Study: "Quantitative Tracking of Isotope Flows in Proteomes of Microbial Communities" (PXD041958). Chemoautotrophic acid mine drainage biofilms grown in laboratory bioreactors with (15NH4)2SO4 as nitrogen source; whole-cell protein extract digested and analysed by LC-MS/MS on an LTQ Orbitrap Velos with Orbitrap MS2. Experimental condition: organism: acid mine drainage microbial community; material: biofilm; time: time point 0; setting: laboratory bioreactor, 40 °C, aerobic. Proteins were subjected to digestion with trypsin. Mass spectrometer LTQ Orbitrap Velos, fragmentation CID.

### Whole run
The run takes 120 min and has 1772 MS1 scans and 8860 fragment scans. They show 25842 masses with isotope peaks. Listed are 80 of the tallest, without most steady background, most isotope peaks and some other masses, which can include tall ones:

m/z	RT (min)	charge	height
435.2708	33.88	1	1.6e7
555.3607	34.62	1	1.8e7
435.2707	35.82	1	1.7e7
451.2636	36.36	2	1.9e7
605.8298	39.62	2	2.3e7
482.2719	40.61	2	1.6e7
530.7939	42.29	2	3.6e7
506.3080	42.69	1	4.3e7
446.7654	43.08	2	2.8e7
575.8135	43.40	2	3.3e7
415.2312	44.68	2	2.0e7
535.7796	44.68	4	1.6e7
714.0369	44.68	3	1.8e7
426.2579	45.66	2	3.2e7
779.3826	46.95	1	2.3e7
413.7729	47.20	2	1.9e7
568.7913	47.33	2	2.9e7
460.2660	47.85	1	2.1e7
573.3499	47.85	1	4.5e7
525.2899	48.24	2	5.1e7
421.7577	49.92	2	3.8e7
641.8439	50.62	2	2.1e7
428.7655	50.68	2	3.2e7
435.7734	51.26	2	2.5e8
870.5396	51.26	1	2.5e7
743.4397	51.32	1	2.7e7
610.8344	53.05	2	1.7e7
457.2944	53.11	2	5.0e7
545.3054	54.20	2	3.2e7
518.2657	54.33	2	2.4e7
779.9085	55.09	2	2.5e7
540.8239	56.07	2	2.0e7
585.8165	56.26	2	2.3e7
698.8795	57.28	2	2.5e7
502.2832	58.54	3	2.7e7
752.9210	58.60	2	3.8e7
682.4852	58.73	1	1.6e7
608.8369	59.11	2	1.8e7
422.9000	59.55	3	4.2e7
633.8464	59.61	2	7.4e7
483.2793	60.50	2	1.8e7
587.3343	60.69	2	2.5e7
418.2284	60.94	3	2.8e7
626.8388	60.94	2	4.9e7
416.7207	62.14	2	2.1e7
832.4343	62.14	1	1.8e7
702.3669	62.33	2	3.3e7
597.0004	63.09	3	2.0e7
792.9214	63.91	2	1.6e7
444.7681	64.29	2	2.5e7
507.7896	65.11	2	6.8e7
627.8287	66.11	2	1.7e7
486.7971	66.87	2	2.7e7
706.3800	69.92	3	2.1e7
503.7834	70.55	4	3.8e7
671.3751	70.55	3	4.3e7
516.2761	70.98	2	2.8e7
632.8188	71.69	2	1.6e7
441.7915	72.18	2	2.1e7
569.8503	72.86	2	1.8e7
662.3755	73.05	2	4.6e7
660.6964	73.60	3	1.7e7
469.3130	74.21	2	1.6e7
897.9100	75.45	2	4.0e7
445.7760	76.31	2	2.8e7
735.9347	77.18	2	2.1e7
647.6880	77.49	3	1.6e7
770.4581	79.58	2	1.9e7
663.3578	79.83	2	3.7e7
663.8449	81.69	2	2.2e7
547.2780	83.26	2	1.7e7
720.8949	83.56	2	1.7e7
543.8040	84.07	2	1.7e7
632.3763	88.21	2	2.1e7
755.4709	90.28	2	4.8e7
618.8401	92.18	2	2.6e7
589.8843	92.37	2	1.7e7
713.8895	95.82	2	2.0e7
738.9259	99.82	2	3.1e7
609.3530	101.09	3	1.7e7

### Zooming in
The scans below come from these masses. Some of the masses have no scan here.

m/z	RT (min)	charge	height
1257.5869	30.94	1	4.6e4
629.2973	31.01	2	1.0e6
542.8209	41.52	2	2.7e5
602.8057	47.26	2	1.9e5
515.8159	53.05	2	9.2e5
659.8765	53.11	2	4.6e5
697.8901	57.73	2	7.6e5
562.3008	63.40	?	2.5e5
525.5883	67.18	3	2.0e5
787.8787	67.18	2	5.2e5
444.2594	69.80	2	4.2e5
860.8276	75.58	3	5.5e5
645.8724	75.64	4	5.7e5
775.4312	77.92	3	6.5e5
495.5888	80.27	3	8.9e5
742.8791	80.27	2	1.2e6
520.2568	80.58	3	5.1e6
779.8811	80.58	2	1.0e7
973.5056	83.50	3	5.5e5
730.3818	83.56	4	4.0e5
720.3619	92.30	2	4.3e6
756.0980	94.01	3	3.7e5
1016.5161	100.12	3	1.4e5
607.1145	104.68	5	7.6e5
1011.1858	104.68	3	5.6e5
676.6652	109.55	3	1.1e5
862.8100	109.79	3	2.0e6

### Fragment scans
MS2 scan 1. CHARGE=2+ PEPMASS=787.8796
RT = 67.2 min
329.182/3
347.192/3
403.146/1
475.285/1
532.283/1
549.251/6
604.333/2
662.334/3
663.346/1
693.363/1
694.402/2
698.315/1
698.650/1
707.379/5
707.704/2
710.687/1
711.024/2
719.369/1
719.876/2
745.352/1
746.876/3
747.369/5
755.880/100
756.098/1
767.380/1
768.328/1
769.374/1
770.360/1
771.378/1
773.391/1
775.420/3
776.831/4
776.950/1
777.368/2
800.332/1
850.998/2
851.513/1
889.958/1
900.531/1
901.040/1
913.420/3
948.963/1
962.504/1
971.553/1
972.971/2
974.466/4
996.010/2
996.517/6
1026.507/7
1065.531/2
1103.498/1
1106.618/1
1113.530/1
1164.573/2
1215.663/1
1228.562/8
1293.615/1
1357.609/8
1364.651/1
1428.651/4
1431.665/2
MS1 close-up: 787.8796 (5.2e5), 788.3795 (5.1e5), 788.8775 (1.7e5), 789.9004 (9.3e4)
Top candidate: RYGFM(+15.99)EIISDEAK 99%
Assigned peaks:
mz,ion
329.182,y3-H2O
347.192,y3
403.146,int. SDEA
549.251,y5
662.334,y6
755.880,parent-CH4SO++
775.420,y7
800.332,b6
913.420,b7
962.504,b8-CH4SO
1026.507,b8
1113.530,b9
1164.573,b10-CH4SO
1228.562,b10
1293.615,b11-CH4SO
1357.609,b11
1364.651,b12-CH4SO
1428.651,b12

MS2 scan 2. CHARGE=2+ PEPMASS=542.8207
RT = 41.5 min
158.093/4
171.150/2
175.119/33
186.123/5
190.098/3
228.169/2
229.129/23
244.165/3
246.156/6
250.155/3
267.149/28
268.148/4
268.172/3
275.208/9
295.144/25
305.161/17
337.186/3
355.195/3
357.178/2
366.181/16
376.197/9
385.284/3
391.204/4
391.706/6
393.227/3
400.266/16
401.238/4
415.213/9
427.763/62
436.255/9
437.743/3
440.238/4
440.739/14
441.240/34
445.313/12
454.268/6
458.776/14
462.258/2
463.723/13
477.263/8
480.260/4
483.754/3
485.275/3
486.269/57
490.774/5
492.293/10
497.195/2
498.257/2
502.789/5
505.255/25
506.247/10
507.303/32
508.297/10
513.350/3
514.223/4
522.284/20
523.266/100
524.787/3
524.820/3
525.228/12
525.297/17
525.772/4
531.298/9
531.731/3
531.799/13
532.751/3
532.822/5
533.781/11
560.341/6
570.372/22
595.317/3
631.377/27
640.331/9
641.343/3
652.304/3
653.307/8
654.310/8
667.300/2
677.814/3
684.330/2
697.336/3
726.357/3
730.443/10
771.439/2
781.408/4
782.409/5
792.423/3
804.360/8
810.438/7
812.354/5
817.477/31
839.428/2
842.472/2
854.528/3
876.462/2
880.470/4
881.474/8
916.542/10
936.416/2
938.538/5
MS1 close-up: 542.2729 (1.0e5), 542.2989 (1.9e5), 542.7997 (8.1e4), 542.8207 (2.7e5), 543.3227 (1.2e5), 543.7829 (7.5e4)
Top candidate: APVSVADAVKK 99%
Assigned peaks:
mz,ion
250.155,b3-H2O
275.208,y2
337.186,b4-H2O
355.195,b4
357.178,int. VADA
436.255,b5-H2O
445.313,y4
454.268,b5
458.776,y9++
507.303,y10++
525.297,b6
560.341,y5
631.377,y6
640.331,b7
730.443,y7
792.423,b9-H2O
810.438,b9
817.477,y8
916.542,y9
938.538,b10

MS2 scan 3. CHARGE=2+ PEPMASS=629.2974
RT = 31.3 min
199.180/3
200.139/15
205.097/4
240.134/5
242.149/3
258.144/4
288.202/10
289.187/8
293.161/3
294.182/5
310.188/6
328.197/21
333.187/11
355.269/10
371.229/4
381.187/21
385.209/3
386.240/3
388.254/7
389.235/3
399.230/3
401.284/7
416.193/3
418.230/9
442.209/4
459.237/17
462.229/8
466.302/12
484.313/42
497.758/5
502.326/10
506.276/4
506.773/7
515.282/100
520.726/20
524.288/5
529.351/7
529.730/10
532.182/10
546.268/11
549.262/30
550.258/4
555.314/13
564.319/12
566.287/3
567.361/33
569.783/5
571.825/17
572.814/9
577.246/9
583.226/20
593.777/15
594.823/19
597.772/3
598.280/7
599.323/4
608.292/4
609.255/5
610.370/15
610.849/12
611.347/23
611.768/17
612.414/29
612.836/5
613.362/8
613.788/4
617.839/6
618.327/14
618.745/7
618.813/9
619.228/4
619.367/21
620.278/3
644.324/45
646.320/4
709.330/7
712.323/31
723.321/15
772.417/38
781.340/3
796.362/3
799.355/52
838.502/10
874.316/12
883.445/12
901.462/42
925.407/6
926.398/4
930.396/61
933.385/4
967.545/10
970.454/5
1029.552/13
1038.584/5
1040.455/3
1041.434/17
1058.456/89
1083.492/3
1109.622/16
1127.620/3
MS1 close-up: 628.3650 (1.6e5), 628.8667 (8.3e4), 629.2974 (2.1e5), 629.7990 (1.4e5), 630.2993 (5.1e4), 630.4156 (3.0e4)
Top candidate: AKQMSYSESAR 99%
Assigned peaks:
mz,ion
200.139,b2
310.188,b3-H2O
328.197,b3
333.187,y3
442.209,b4-NH3
459.237,b4
462.229,y4
520.726,y9-H2O++
529.730,y9++
546.268,b5
549.262,y5
593.777,y10++
709.330,b6
712.323,y6
781.340,y7-H2O
796.362,b7
799.355,y7
925.407,b8
930.396,y8
1041.434,y9-NH3
1058.456,y9

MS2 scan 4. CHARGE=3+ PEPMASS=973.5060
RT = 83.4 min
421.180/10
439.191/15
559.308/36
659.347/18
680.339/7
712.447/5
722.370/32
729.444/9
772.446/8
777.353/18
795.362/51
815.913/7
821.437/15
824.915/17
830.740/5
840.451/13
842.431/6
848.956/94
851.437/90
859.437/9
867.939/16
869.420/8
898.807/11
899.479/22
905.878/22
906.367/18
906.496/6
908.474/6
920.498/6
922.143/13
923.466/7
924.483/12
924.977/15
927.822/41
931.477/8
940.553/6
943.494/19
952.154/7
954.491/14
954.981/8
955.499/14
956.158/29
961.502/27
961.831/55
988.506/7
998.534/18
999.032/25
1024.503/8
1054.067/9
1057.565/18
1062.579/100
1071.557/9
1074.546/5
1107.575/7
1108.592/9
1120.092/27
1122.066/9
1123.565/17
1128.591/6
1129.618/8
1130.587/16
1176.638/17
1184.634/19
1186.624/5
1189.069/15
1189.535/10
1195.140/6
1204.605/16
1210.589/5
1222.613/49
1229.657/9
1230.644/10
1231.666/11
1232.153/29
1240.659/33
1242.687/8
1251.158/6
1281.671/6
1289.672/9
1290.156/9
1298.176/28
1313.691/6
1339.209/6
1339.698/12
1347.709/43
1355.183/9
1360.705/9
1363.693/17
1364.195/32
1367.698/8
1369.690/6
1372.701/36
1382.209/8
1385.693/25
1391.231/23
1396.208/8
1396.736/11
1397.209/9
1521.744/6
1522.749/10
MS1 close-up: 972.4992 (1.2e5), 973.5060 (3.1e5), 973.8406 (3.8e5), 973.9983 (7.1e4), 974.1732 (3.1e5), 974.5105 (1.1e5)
Top candidate: HSVDQLDKALDRINELQGNIGAIQDR 99%
Assigned peaks:
mz,ion
421.180,b4-H2O
439.191,b4
659.347,y6
680.339,b6
777.353,b7-H2O
795.362,b7
840.451,y15-NH3++
848.956,y15++
859.437,b15-NH3++
867.939,b15++
898.807,y24+++
923.466,b8
924.483,b16++
924.977,b16++ isotope
927.822,y25+++
943.494,y9
954.491,y17-NH3++
988.506,b17++
998.534,y18++
999.032,y18++ isotope
1054.067,y19-NH3++
1062.579,y19++
1071.557,y10
1107.575,b10
1120.092,y20++
1122.066,b20-NH3++
1130.587,b20++
1176.638,y21++
1184.634,y11
1204.605,b11-H2O
1222.613,b11
1231.666,y22-H2O++
1232.153,y22-NH3++
1240.659,y22++
1251.158,b23++
1289.672,y23-NH3++
1298.176,y23++
1313.691,y12
1339.209,y24-NH3++
1347.709,y24++
1360.705,b12-H2O
1363.693,b25-H2O++
1364.195,b25-NH3++
1372.701,b25++
1382.209,y25-H2O++
1391.231,y25++

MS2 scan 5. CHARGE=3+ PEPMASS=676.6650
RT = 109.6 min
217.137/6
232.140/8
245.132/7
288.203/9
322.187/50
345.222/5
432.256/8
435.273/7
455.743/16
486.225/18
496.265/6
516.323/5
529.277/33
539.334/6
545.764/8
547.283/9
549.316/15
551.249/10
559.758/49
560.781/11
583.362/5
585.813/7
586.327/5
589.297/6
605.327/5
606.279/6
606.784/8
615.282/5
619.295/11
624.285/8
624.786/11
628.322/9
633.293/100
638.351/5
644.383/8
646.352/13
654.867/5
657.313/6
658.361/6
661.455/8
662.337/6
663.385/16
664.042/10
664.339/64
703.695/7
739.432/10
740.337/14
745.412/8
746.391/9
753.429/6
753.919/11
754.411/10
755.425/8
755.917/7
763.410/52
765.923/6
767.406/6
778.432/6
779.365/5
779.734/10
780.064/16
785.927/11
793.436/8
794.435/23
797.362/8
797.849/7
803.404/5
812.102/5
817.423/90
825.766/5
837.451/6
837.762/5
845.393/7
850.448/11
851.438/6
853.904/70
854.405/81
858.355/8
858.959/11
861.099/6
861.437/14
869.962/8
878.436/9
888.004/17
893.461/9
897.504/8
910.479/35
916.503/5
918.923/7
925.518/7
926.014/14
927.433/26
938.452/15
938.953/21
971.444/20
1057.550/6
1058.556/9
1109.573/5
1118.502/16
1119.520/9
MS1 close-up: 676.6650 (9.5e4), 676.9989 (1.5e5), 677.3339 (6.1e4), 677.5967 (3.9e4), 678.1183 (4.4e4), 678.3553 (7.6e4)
Top candidate: DEENRDVLFFVDNIFR 99%
Assigned peaks:
mz,ion
322.187,y2
435.273,y3
455.743,y7++
486.225,b8++
529.277,y8++
549.316,y4
551.249,b9-NH3++
559.758,b9++
585.813,y9++
624.285,b10-H2O++
624.786,b10-NH3++
633.293,b10++
664.339,y5
740.337,b12++
746.391,y6-NH3
763.410,y6
797.362,b13++
845.393,b14-NH3++
853.904,b14++
854.405,b14++ isotope
858.355,b7
910.479,y7
918.923,b15-NH3++
927.433,b15++
971.444,b8
1057.550,y8
1118.502,b9

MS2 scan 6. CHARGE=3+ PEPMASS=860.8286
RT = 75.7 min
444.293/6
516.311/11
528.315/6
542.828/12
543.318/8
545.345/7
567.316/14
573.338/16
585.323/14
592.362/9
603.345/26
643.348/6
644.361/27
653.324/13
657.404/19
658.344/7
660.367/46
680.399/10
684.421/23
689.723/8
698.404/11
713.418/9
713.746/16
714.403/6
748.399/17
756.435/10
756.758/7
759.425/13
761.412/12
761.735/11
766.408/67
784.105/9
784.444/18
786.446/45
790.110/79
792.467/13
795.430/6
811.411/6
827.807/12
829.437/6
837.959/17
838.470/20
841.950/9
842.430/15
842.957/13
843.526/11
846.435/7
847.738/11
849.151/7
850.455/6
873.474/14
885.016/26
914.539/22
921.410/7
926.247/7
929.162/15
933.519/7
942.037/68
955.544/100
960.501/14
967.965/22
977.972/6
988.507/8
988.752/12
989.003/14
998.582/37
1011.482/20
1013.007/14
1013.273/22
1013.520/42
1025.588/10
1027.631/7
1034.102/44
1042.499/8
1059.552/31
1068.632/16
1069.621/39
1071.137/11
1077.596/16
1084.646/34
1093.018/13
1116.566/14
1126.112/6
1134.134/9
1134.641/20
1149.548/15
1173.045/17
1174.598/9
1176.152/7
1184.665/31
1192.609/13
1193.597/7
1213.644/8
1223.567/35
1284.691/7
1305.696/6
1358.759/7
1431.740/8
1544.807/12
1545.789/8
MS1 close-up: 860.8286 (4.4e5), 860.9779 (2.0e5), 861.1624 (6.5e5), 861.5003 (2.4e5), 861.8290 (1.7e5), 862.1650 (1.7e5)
Top candidate: VLTEAAINGKTDALVGLKENVIVGR 99%
Assigned peaks:
mz,ion
444.293,y4
542.828,y10++
567.316,b6-H2O
585.323,b6
592.362,y11++
657.404,y6
680.399,b7-H2O
684.421,y13++
698.404,b7
786.446,y7
790.110,y23+++
792.467,y15++
795.430,b8-NH3
827.807,y24+++
885.016,y17++
914.539,y8
933.519,y18-NH3++
942.037,y18++
998.582,y19++
1025.588,y20-NH3++
1027.631,y9
1034.102,y20++
1069.621,y21++
1084.646,y10
1134.134,y22++
1134.641,y22++ isotope
1176.152,y23-NH3++
1184.665,y23++
1213.644,b12
1284.691,b13

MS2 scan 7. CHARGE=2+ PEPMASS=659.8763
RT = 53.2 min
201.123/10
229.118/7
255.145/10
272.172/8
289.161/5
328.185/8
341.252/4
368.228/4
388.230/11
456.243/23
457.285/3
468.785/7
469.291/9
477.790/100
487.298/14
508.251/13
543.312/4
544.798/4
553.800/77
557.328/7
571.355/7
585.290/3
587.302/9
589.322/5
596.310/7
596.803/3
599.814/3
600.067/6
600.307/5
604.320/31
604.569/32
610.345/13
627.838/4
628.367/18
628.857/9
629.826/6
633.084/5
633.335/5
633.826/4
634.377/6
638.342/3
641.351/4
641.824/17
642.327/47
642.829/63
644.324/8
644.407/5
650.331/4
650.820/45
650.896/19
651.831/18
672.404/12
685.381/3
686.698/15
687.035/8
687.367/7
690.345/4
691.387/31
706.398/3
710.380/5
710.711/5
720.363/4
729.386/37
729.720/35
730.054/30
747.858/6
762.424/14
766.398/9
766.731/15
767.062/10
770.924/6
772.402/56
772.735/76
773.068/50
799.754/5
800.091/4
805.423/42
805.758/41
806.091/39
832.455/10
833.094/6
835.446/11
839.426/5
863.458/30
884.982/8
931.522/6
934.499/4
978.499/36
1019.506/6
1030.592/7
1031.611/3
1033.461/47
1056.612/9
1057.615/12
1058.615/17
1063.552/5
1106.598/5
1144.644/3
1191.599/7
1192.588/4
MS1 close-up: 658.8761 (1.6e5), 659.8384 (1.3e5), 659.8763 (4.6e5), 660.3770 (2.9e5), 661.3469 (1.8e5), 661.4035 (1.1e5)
Top candidate: VLKDTAGFVVNR 99%
Assigned peaks:
mz,ion
289.161,y2
341.252,b3
388.230,y3
469.291,y4-H2O
487.298,y4
544.798,y10-H2O++
553.800,y10++
557.328,b5
610.345,y11++
628.367,b6
685.381,b7
691.387,y6
762.424,y7
832.455,b8
931.522,b9
978.499,y9
1030.592,b10
1106.598,y10
1144.644,b11

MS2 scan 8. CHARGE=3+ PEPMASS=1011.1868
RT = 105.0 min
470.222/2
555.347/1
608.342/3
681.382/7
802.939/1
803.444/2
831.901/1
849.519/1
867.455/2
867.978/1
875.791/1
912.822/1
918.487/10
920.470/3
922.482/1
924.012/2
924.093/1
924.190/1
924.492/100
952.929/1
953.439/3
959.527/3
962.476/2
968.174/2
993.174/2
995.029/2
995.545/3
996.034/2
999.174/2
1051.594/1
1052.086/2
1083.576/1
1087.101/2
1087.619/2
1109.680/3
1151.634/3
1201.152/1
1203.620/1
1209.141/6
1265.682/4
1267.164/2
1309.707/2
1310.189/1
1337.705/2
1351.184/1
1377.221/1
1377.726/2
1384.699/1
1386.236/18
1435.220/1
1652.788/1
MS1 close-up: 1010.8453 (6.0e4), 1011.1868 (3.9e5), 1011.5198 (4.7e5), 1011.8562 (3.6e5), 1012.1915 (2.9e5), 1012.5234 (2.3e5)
Top candidate: Q(+0.98)MPGSLDQ(+0.98)ALAALEKDHDFLLKGGVFTK 85% or QMPGSLDQ(+0.98)ALAALEKDHDFLLKGGVFTK at M+1 15%
Assigned peaks, taking the likeliest candidate:
mz,ion
470.222,int. PGSLD
555.347,y10++
608.342,y6
681.382,y12++
802.939,y14++
803.444,y14++ isotope
849.519,y8
867.455,y15++
924.012,y16++
924.492,y26+++
952.929,b18-H2O++
953.439,b18-NH3++
959.527,y17++
968.174,y27+++
995.029,y18++
1051.594,y19++
1087.101,y20++
1109.680,y10
1151.634,y21++
1203.620,b22-H2O++
1209.141,y22++
1265.682,y23++
1337.705,y25++
1377.221,y26-H2O++
1377.726,y26-NH3++
1386.236,y26++
1652.788,b16-H2O

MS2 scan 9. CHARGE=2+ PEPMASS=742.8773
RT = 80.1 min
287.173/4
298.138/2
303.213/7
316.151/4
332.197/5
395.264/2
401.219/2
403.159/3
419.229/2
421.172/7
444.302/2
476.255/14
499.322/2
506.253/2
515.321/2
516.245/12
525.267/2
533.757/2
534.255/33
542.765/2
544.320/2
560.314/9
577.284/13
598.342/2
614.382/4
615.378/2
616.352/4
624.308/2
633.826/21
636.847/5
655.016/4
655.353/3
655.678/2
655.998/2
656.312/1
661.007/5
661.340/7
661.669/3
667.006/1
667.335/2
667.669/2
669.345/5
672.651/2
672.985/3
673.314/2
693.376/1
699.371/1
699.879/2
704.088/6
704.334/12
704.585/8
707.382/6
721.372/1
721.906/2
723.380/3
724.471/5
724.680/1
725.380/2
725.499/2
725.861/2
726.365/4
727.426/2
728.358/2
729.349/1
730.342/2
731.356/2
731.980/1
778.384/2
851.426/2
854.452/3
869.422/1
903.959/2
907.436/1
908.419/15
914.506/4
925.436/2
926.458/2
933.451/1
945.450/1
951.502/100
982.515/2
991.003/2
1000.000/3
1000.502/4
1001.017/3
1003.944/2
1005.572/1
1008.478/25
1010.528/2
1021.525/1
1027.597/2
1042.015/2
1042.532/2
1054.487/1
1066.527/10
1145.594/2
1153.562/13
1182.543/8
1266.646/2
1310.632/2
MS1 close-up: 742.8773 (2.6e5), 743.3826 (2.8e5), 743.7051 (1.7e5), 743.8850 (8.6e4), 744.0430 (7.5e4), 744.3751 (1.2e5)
Top candidate: FAISN(+0.98)PFFGAEKR 99%
Assigned peaks:
mz,ion
298.138,int. ISN(+0.98)-H2O
303.213,y2
316.151,int. ISN(+0.98)
332.197,b3
401.219,b4-H2O
419.229,b4
476.255,y8++
516.245,b5-H2O
534.255,b5
560.314,y5
577.284,y10++
633.826,y11++
669.345,y12++
707.382,y6
854.452,y7
907.436,b8-H2O
908.419,b8-NH3
925.436,b8
951.502,y8
1066.527,y9
1153.562,y10
1182.543,b11
1266.646,y11
1310.632,b12

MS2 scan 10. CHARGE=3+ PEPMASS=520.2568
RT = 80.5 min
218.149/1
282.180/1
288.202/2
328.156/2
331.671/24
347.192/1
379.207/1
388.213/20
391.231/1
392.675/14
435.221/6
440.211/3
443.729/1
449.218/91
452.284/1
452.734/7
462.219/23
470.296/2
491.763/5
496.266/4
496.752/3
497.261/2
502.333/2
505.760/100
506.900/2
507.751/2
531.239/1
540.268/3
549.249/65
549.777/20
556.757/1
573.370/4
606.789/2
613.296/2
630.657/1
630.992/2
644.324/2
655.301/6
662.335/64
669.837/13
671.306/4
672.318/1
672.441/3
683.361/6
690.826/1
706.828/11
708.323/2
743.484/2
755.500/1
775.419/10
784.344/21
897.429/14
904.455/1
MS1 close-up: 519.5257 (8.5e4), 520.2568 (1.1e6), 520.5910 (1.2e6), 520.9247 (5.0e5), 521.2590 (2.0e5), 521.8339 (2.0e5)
Compared with scan 1, this peptide measures about 16.00 Da lighter. Recurring here: scan 1's y3, y5, y6 and y7. Shifted by that mass: that scan's b6 to 784.344, b7 to 897.429.
Top candidate: RYGFMEIISDEAK 99%
Assigned peaks:
mz,ion
218.149,y2
328.156,b5++
331.671,y6++
347.192,y3
379.207,y7-H2O++
388.213,y7++
392.675,b6++
440.211,b7-H2O++
443.729,y8-H2O++
449.218,b7++
452.734,y8++
462.219,y4
496.752,b8-H2O++
505.760,b8++
531.239,y5-H2O
540.268,b9-H2O++
549.249,y5
606.789,b10++
644.324,y6-H2O
655.301,b5
662.335,y6
671.306,b11++
706.828,b12++
775.419,y7
784.344,b6
897.429,b7
904.455,y8

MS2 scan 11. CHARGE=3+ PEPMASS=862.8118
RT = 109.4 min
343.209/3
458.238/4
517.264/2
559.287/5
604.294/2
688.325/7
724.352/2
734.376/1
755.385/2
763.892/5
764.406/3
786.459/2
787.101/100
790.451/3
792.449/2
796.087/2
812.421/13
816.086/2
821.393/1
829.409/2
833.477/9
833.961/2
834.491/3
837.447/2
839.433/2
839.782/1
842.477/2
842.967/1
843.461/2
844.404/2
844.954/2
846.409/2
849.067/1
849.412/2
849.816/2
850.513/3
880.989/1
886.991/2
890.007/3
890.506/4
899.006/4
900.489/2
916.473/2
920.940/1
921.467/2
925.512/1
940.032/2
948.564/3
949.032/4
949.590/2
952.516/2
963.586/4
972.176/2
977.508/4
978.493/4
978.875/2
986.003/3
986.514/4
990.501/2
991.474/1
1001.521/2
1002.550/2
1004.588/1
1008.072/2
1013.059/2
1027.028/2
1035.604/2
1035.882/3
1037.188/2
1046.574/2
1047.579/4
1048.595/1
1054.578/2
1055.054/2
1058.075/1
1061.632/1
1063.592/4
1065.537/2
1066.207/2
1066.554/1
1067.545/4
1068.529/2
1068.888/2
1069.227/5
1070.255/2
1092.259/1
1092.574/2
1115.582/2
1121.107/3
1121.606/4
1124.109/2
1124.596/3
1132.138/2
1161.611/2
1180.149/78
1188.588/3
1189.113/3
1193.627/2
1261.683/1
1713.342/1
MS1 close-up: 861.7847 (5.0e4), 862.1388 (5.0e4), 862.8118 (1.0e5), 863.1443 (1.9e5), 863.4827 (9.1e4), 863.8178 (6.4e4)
Top candidate: NIPGLEILLPHQ(+0.98)VNPYDLLIADK 65%
Assigned peaks:
mz,ion
755.385,y13-NH3++
763.892,y13++
787.101,y21+++
812.421,y14++
833.477,b8-NH3
850.513,b8
900.489,b16++
925.512,y16++
963.586,b9
1046.574,y18++
1047.579,y9
1161.611,y10
1180.149,y21++

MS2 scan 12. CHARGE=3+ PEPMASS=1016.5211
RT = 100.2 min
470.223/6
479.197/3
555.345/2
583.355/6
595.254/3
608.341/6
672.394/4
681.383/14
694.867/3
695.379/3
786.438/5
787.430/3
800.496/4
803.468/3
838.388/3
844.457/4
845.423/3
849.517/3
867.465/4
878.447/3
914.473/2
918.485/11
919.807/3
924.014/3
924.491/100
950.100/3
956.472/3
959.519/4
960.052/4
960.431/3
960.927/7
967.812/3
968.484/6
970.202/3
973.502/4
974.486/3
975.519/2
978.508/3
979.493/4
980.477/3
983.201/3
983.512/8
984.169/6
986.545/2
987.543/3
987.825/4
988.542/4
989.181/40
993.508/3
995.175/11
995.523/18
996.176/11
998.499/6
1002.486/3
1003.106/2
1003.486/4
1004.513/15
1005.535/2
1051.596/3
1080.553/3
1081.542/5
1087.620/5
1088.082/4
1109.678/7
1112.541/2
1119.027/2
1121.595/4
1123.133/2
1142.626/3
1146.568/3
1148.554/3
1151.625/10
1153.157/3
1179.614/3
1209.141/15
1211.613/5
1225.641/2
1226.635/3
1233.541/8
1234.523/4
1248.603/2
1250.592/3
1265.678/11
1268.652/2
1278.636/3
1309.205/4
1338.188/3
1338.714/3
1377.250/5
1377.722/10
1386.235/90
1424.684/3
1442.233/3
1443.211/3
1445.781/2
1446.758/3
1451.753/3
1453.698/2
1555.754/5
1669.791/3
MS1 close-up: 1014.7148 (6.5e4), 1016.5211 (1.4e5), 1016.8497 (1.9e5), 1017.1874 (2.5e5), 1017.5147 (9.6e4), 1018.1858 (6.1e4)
Top candidate: QM(+15.99)PGSLDQ(+0.98)ALAALEKDHDFLLKGGVFTK at M+1 80% or Q(+0.98)M(+15.99)PGSLDQ(+0.98)ALAALEKDHDFLLKGGVFTK 10%
Assigned peaks, taking the likeliest candidate:
mz,ion
470.223,int. PGSLD
555.345,y10++
608.341,y6
681.383,y12++
849.517,y8
867.465,y15++
924.014,y16++
924.491,y26+++
959.519,y17++
960.431,b18-H2O++
960.927,b18-NH3++
973.502,y27+++
986.545,y18-NH3++
1051.596,y19++
1109.678,y10
1142.626,y21-H2O++
1151.625,y21++
1209.141,y22++
1211.613,b22-NH3++
1248.603,b23++
1265.678,y23++
1309.205,y24++
1377.250,y26-H2O++
1377.722,y26-NH3++
1386.235,y26++
1424.684,b14-H2O
1442.233,b27-NH3++

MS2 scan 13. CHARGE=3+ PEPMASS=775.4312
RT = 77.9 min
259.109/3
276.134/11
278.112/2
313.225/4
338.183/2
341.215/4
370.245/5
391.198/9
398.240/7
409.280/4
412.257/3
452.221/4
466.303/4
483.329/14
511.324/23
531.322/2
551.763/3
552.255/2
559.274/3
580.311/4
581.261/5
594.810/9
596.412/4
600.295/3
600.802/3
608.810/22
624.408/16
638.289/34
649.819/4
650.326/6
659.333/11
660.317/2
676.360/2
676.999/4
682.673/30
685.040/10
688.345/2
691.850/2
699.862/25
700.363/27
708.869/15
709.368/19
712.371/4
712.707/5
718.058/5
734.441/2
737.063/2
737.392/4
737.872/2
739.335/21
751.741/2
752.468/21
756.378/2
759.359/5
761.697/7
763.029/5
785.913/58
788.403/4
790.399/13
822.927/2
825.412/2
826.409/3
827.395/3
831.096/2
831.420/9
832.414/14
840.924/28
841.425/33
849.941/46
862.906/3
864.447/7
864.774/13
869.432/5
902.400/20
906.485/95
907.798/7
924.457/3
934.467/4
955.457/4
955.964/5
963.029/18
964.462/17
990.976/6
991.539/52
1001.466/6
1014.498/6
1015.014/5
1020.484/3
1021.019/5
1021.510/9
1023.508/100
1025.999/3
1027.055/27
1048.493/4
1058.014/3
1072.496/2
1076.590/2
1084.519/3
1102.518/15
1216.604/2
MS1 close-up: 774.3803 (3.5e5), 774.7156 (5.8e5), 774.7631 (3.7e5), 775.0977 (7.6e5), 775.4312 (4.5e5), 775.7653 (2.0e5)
Top candidate: LGVAGIIQPGGSIRDEEVLTAAR at M+2 99%
Assigned peaks:
mz,ion
313.225,a4
341.215,b4
370.245,a5
398.240,b5
412.257,int. GIIQ
483.329,a6
511.324,b6
531.322,y5
580.311,y10++
596.412,a7
624.408,b7
685.040,y20+++
700.363,y13-NH3++
708.869,y13++
709.368,y13++ isotope
718.058,y21+++
737.392,y14++
752.468,b8
785.913,y15++
841.425,y16-NH3++
849.941,y16++
906.485,y17++
963.029,y18++
991.539,y19++
1027.055,y20++
1076.590,y21++

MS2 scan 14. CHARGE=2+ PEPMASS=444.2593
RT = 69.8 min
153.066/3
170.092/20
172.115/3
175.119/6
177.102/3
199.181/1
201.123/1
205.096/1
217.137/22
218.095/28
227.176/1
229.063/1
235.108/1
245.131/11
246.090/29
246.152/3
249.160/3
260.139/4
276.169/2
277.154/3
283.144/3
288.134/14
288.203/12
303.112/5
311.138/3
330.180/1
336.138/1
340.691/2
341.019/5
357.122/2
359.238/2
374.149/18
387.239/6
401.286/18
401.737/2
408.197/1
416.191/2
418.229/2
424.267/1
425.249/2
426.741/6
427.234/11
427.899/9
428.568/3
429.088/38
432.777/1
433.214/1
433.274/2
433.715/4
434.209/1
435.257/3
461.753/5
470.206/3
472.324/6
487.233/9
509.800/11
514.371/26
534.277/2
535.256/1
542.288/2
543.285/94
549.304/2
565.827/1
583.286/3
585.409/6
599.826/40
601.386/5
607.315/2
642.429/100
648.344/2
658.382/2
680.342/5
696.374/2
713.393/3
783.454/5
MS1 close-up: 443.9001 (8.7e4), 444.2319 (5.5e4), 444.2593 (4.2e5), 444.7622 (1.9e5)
Top candidate: NMGALLLR 99%
Assigned peaks:
mz,ion
175.119,y1
199.181,int. LL-CO
218.095,a2
227.176,int. LL
229.063,b2-NH3
246.090,b2
288.203,y2
303.112,b3
357.122,b4-NH3
374.149,b4
387.239,y7++
401.286,y3
435.257,parent-H2O++
470.206,b5-NH3
487.233,b5
514.371,y4
583.286,b6-NH3
585.409,y5
642.429,y6
696.374,b7-NH3

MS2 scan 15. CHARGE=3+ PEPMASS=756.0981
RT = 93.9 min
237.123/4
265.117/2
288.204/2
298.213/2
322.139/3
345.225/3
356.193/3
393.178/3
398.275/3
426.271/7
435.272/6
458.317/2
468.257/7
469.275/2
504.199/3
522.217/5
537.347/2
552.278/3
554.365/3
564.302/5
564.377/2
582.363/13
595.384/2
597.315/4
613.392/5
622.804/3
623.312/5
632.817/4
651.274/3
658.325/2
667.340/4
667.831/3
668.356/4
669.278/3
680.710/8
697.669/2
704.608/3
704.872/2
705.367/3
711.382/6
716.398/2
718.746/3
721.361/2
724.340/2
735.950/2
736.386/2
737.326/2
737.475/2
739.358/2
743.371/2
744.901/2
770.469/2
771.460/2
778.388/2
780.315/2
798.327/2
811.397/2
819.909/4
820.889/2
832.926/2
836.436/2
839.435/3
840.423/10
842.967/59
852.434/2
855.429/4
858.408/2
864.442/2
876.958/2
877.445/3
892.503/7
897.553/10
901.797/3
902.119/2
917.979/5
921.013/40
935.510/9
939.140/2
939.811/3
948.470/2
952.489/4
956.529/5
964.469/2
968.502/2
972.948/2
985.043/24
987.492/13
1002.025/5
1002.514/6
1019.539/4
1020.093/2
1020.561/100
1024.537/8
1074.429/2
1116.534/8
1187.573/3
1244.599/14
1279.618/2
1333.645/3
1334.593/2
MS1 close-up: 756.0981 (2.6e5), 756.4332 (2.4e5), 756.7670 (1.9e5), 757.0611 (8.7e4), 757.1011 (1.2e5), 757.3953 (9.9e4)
Top candidate: IIAGAGVPQLTAISDVWQ(+0.98)VAKK 45% or IIAGAGVPQ(+0.98)LTAISDVWQVAKK 35%
Assigned peaks, taking the likeliest candidate:
mz,ion
298.213,b3
398.275,a5
426.271,b5
554.365,a7
582.363,b7
680.710,y20+++
842.967,y15++
892.503,y16++
921.013,y17++
956.529,y18++
985.043,y19++
1020.561,y20++

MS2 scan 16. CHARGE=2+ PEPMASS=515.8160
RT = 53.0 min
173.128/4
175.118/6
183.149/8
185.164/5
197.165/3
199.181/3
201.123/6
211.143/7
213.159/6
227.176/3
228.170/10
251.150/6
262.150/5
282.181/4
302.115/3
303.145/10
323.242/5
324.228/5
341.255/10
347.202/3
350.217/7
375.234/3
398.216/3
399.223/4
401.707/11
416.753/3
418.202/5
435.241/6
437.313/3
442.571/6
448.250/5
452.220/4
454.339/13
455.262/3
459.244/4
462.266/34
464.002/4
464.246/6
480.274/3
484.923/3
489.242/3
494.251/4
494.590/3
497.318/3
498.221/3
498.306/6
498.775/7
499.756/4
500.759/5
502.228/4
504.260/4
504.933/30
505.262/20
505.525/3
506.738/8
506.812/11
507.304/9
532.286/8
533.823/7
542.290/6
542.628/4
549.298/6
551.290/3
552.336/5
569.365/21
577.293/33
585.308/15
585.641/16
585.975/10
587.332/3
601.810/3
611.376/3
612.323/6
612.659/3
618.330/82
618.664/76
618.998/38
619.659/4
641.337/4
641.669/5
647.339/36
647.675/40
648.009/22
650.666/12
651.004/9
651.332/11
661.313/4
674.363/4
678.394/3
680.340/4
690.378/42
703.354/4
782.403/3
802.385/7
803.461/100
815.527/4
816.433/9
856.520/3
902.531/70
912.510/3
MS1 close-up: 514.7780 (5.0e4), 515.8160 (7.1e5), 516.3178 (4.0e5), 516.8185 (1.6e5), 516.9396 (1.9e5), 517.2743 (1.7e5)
Top candidate: KVILDSLSR 99%
Assigned peaks:
mz,ion
175.118,y1
211.143,b2-NH3
228.170,b2
262.150,y2
323.242,b3-H2O
324.228,b3-NH3
341.255,b3
375.234,y3
437.313,b4-NH3
454.339,b4
462.266,y4
506.812,parent-H2O++
507.304,parent-NH3++
552.336,b5-NH3
569.365,b5
577.293,y5
690.378,y6
803.461,y7
856.520,b8
902.531,y8

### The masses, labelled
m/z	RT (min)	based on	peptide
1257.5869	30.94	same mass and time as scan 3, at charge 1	AKQMSYSESAR
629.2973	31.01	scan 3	AKQMSYSESAR
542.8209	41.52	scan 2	APVSVADAVKK
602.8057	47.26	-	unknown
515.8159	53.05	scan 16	KVILDSLSR
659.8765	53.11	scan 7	VLKDTAGFVVNR
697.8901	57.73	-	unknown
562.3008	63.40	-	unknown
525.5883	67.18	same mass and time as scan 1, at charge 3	RYGFM(+15.99)EIISDEAK
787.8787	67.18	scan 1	RYGFM(+15.99)EIISDEAK
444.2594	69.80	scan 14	NMGALLLR
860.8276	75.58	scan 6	VLTEAAINGKTDALVGLKENVIVGR
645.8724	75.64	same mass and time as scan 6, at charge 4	VLTEAAINGKTDALVGLKENVIVGR
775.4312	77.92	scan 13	LGVAGIIQPGGSIRDEEVLTAAR at M+2
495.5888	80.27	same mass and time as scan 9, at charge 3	FAISN(+0.98)PFFGAEKR
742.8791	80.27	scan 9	FAISN(+0.98)PFFGAEKR
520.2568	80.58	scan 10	RYGFMEIISDEAK
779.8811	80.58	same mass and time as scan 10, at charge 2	RYGFMEIISDEAK
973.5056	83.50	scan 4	HSVDQLDKALDRINELQGNIGAIQDR
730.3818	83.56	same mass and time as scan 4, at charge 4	HSVDQLDKALDRINELQGNIGAIQDR
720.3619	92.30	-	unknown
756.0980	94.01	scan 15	IIAGAGVPQLTAISDVWQ(+0.98)VAKK (only a guess)
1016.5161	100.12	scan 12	QM(+15.99)PGSLDQ(+0.98)ALAALEKDHDFLLKGGVFTK at M+1 (uncertain)
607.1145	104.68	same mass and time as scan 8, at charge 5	Q(+0.98)MPGSLDQ(+0.98)ALAALEKDHDFLLKGGVFTK
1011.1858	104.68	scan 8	Q(+0.98)MPGSLDQ(+0.98)ALAALEKDHDFLLKGGVFTK
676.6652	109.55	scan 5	DEENRDVLFFVDNIFR
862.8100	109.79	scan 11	NIPGLEILLPHQ(+0.98)VNPYDLLIADK (uncertain)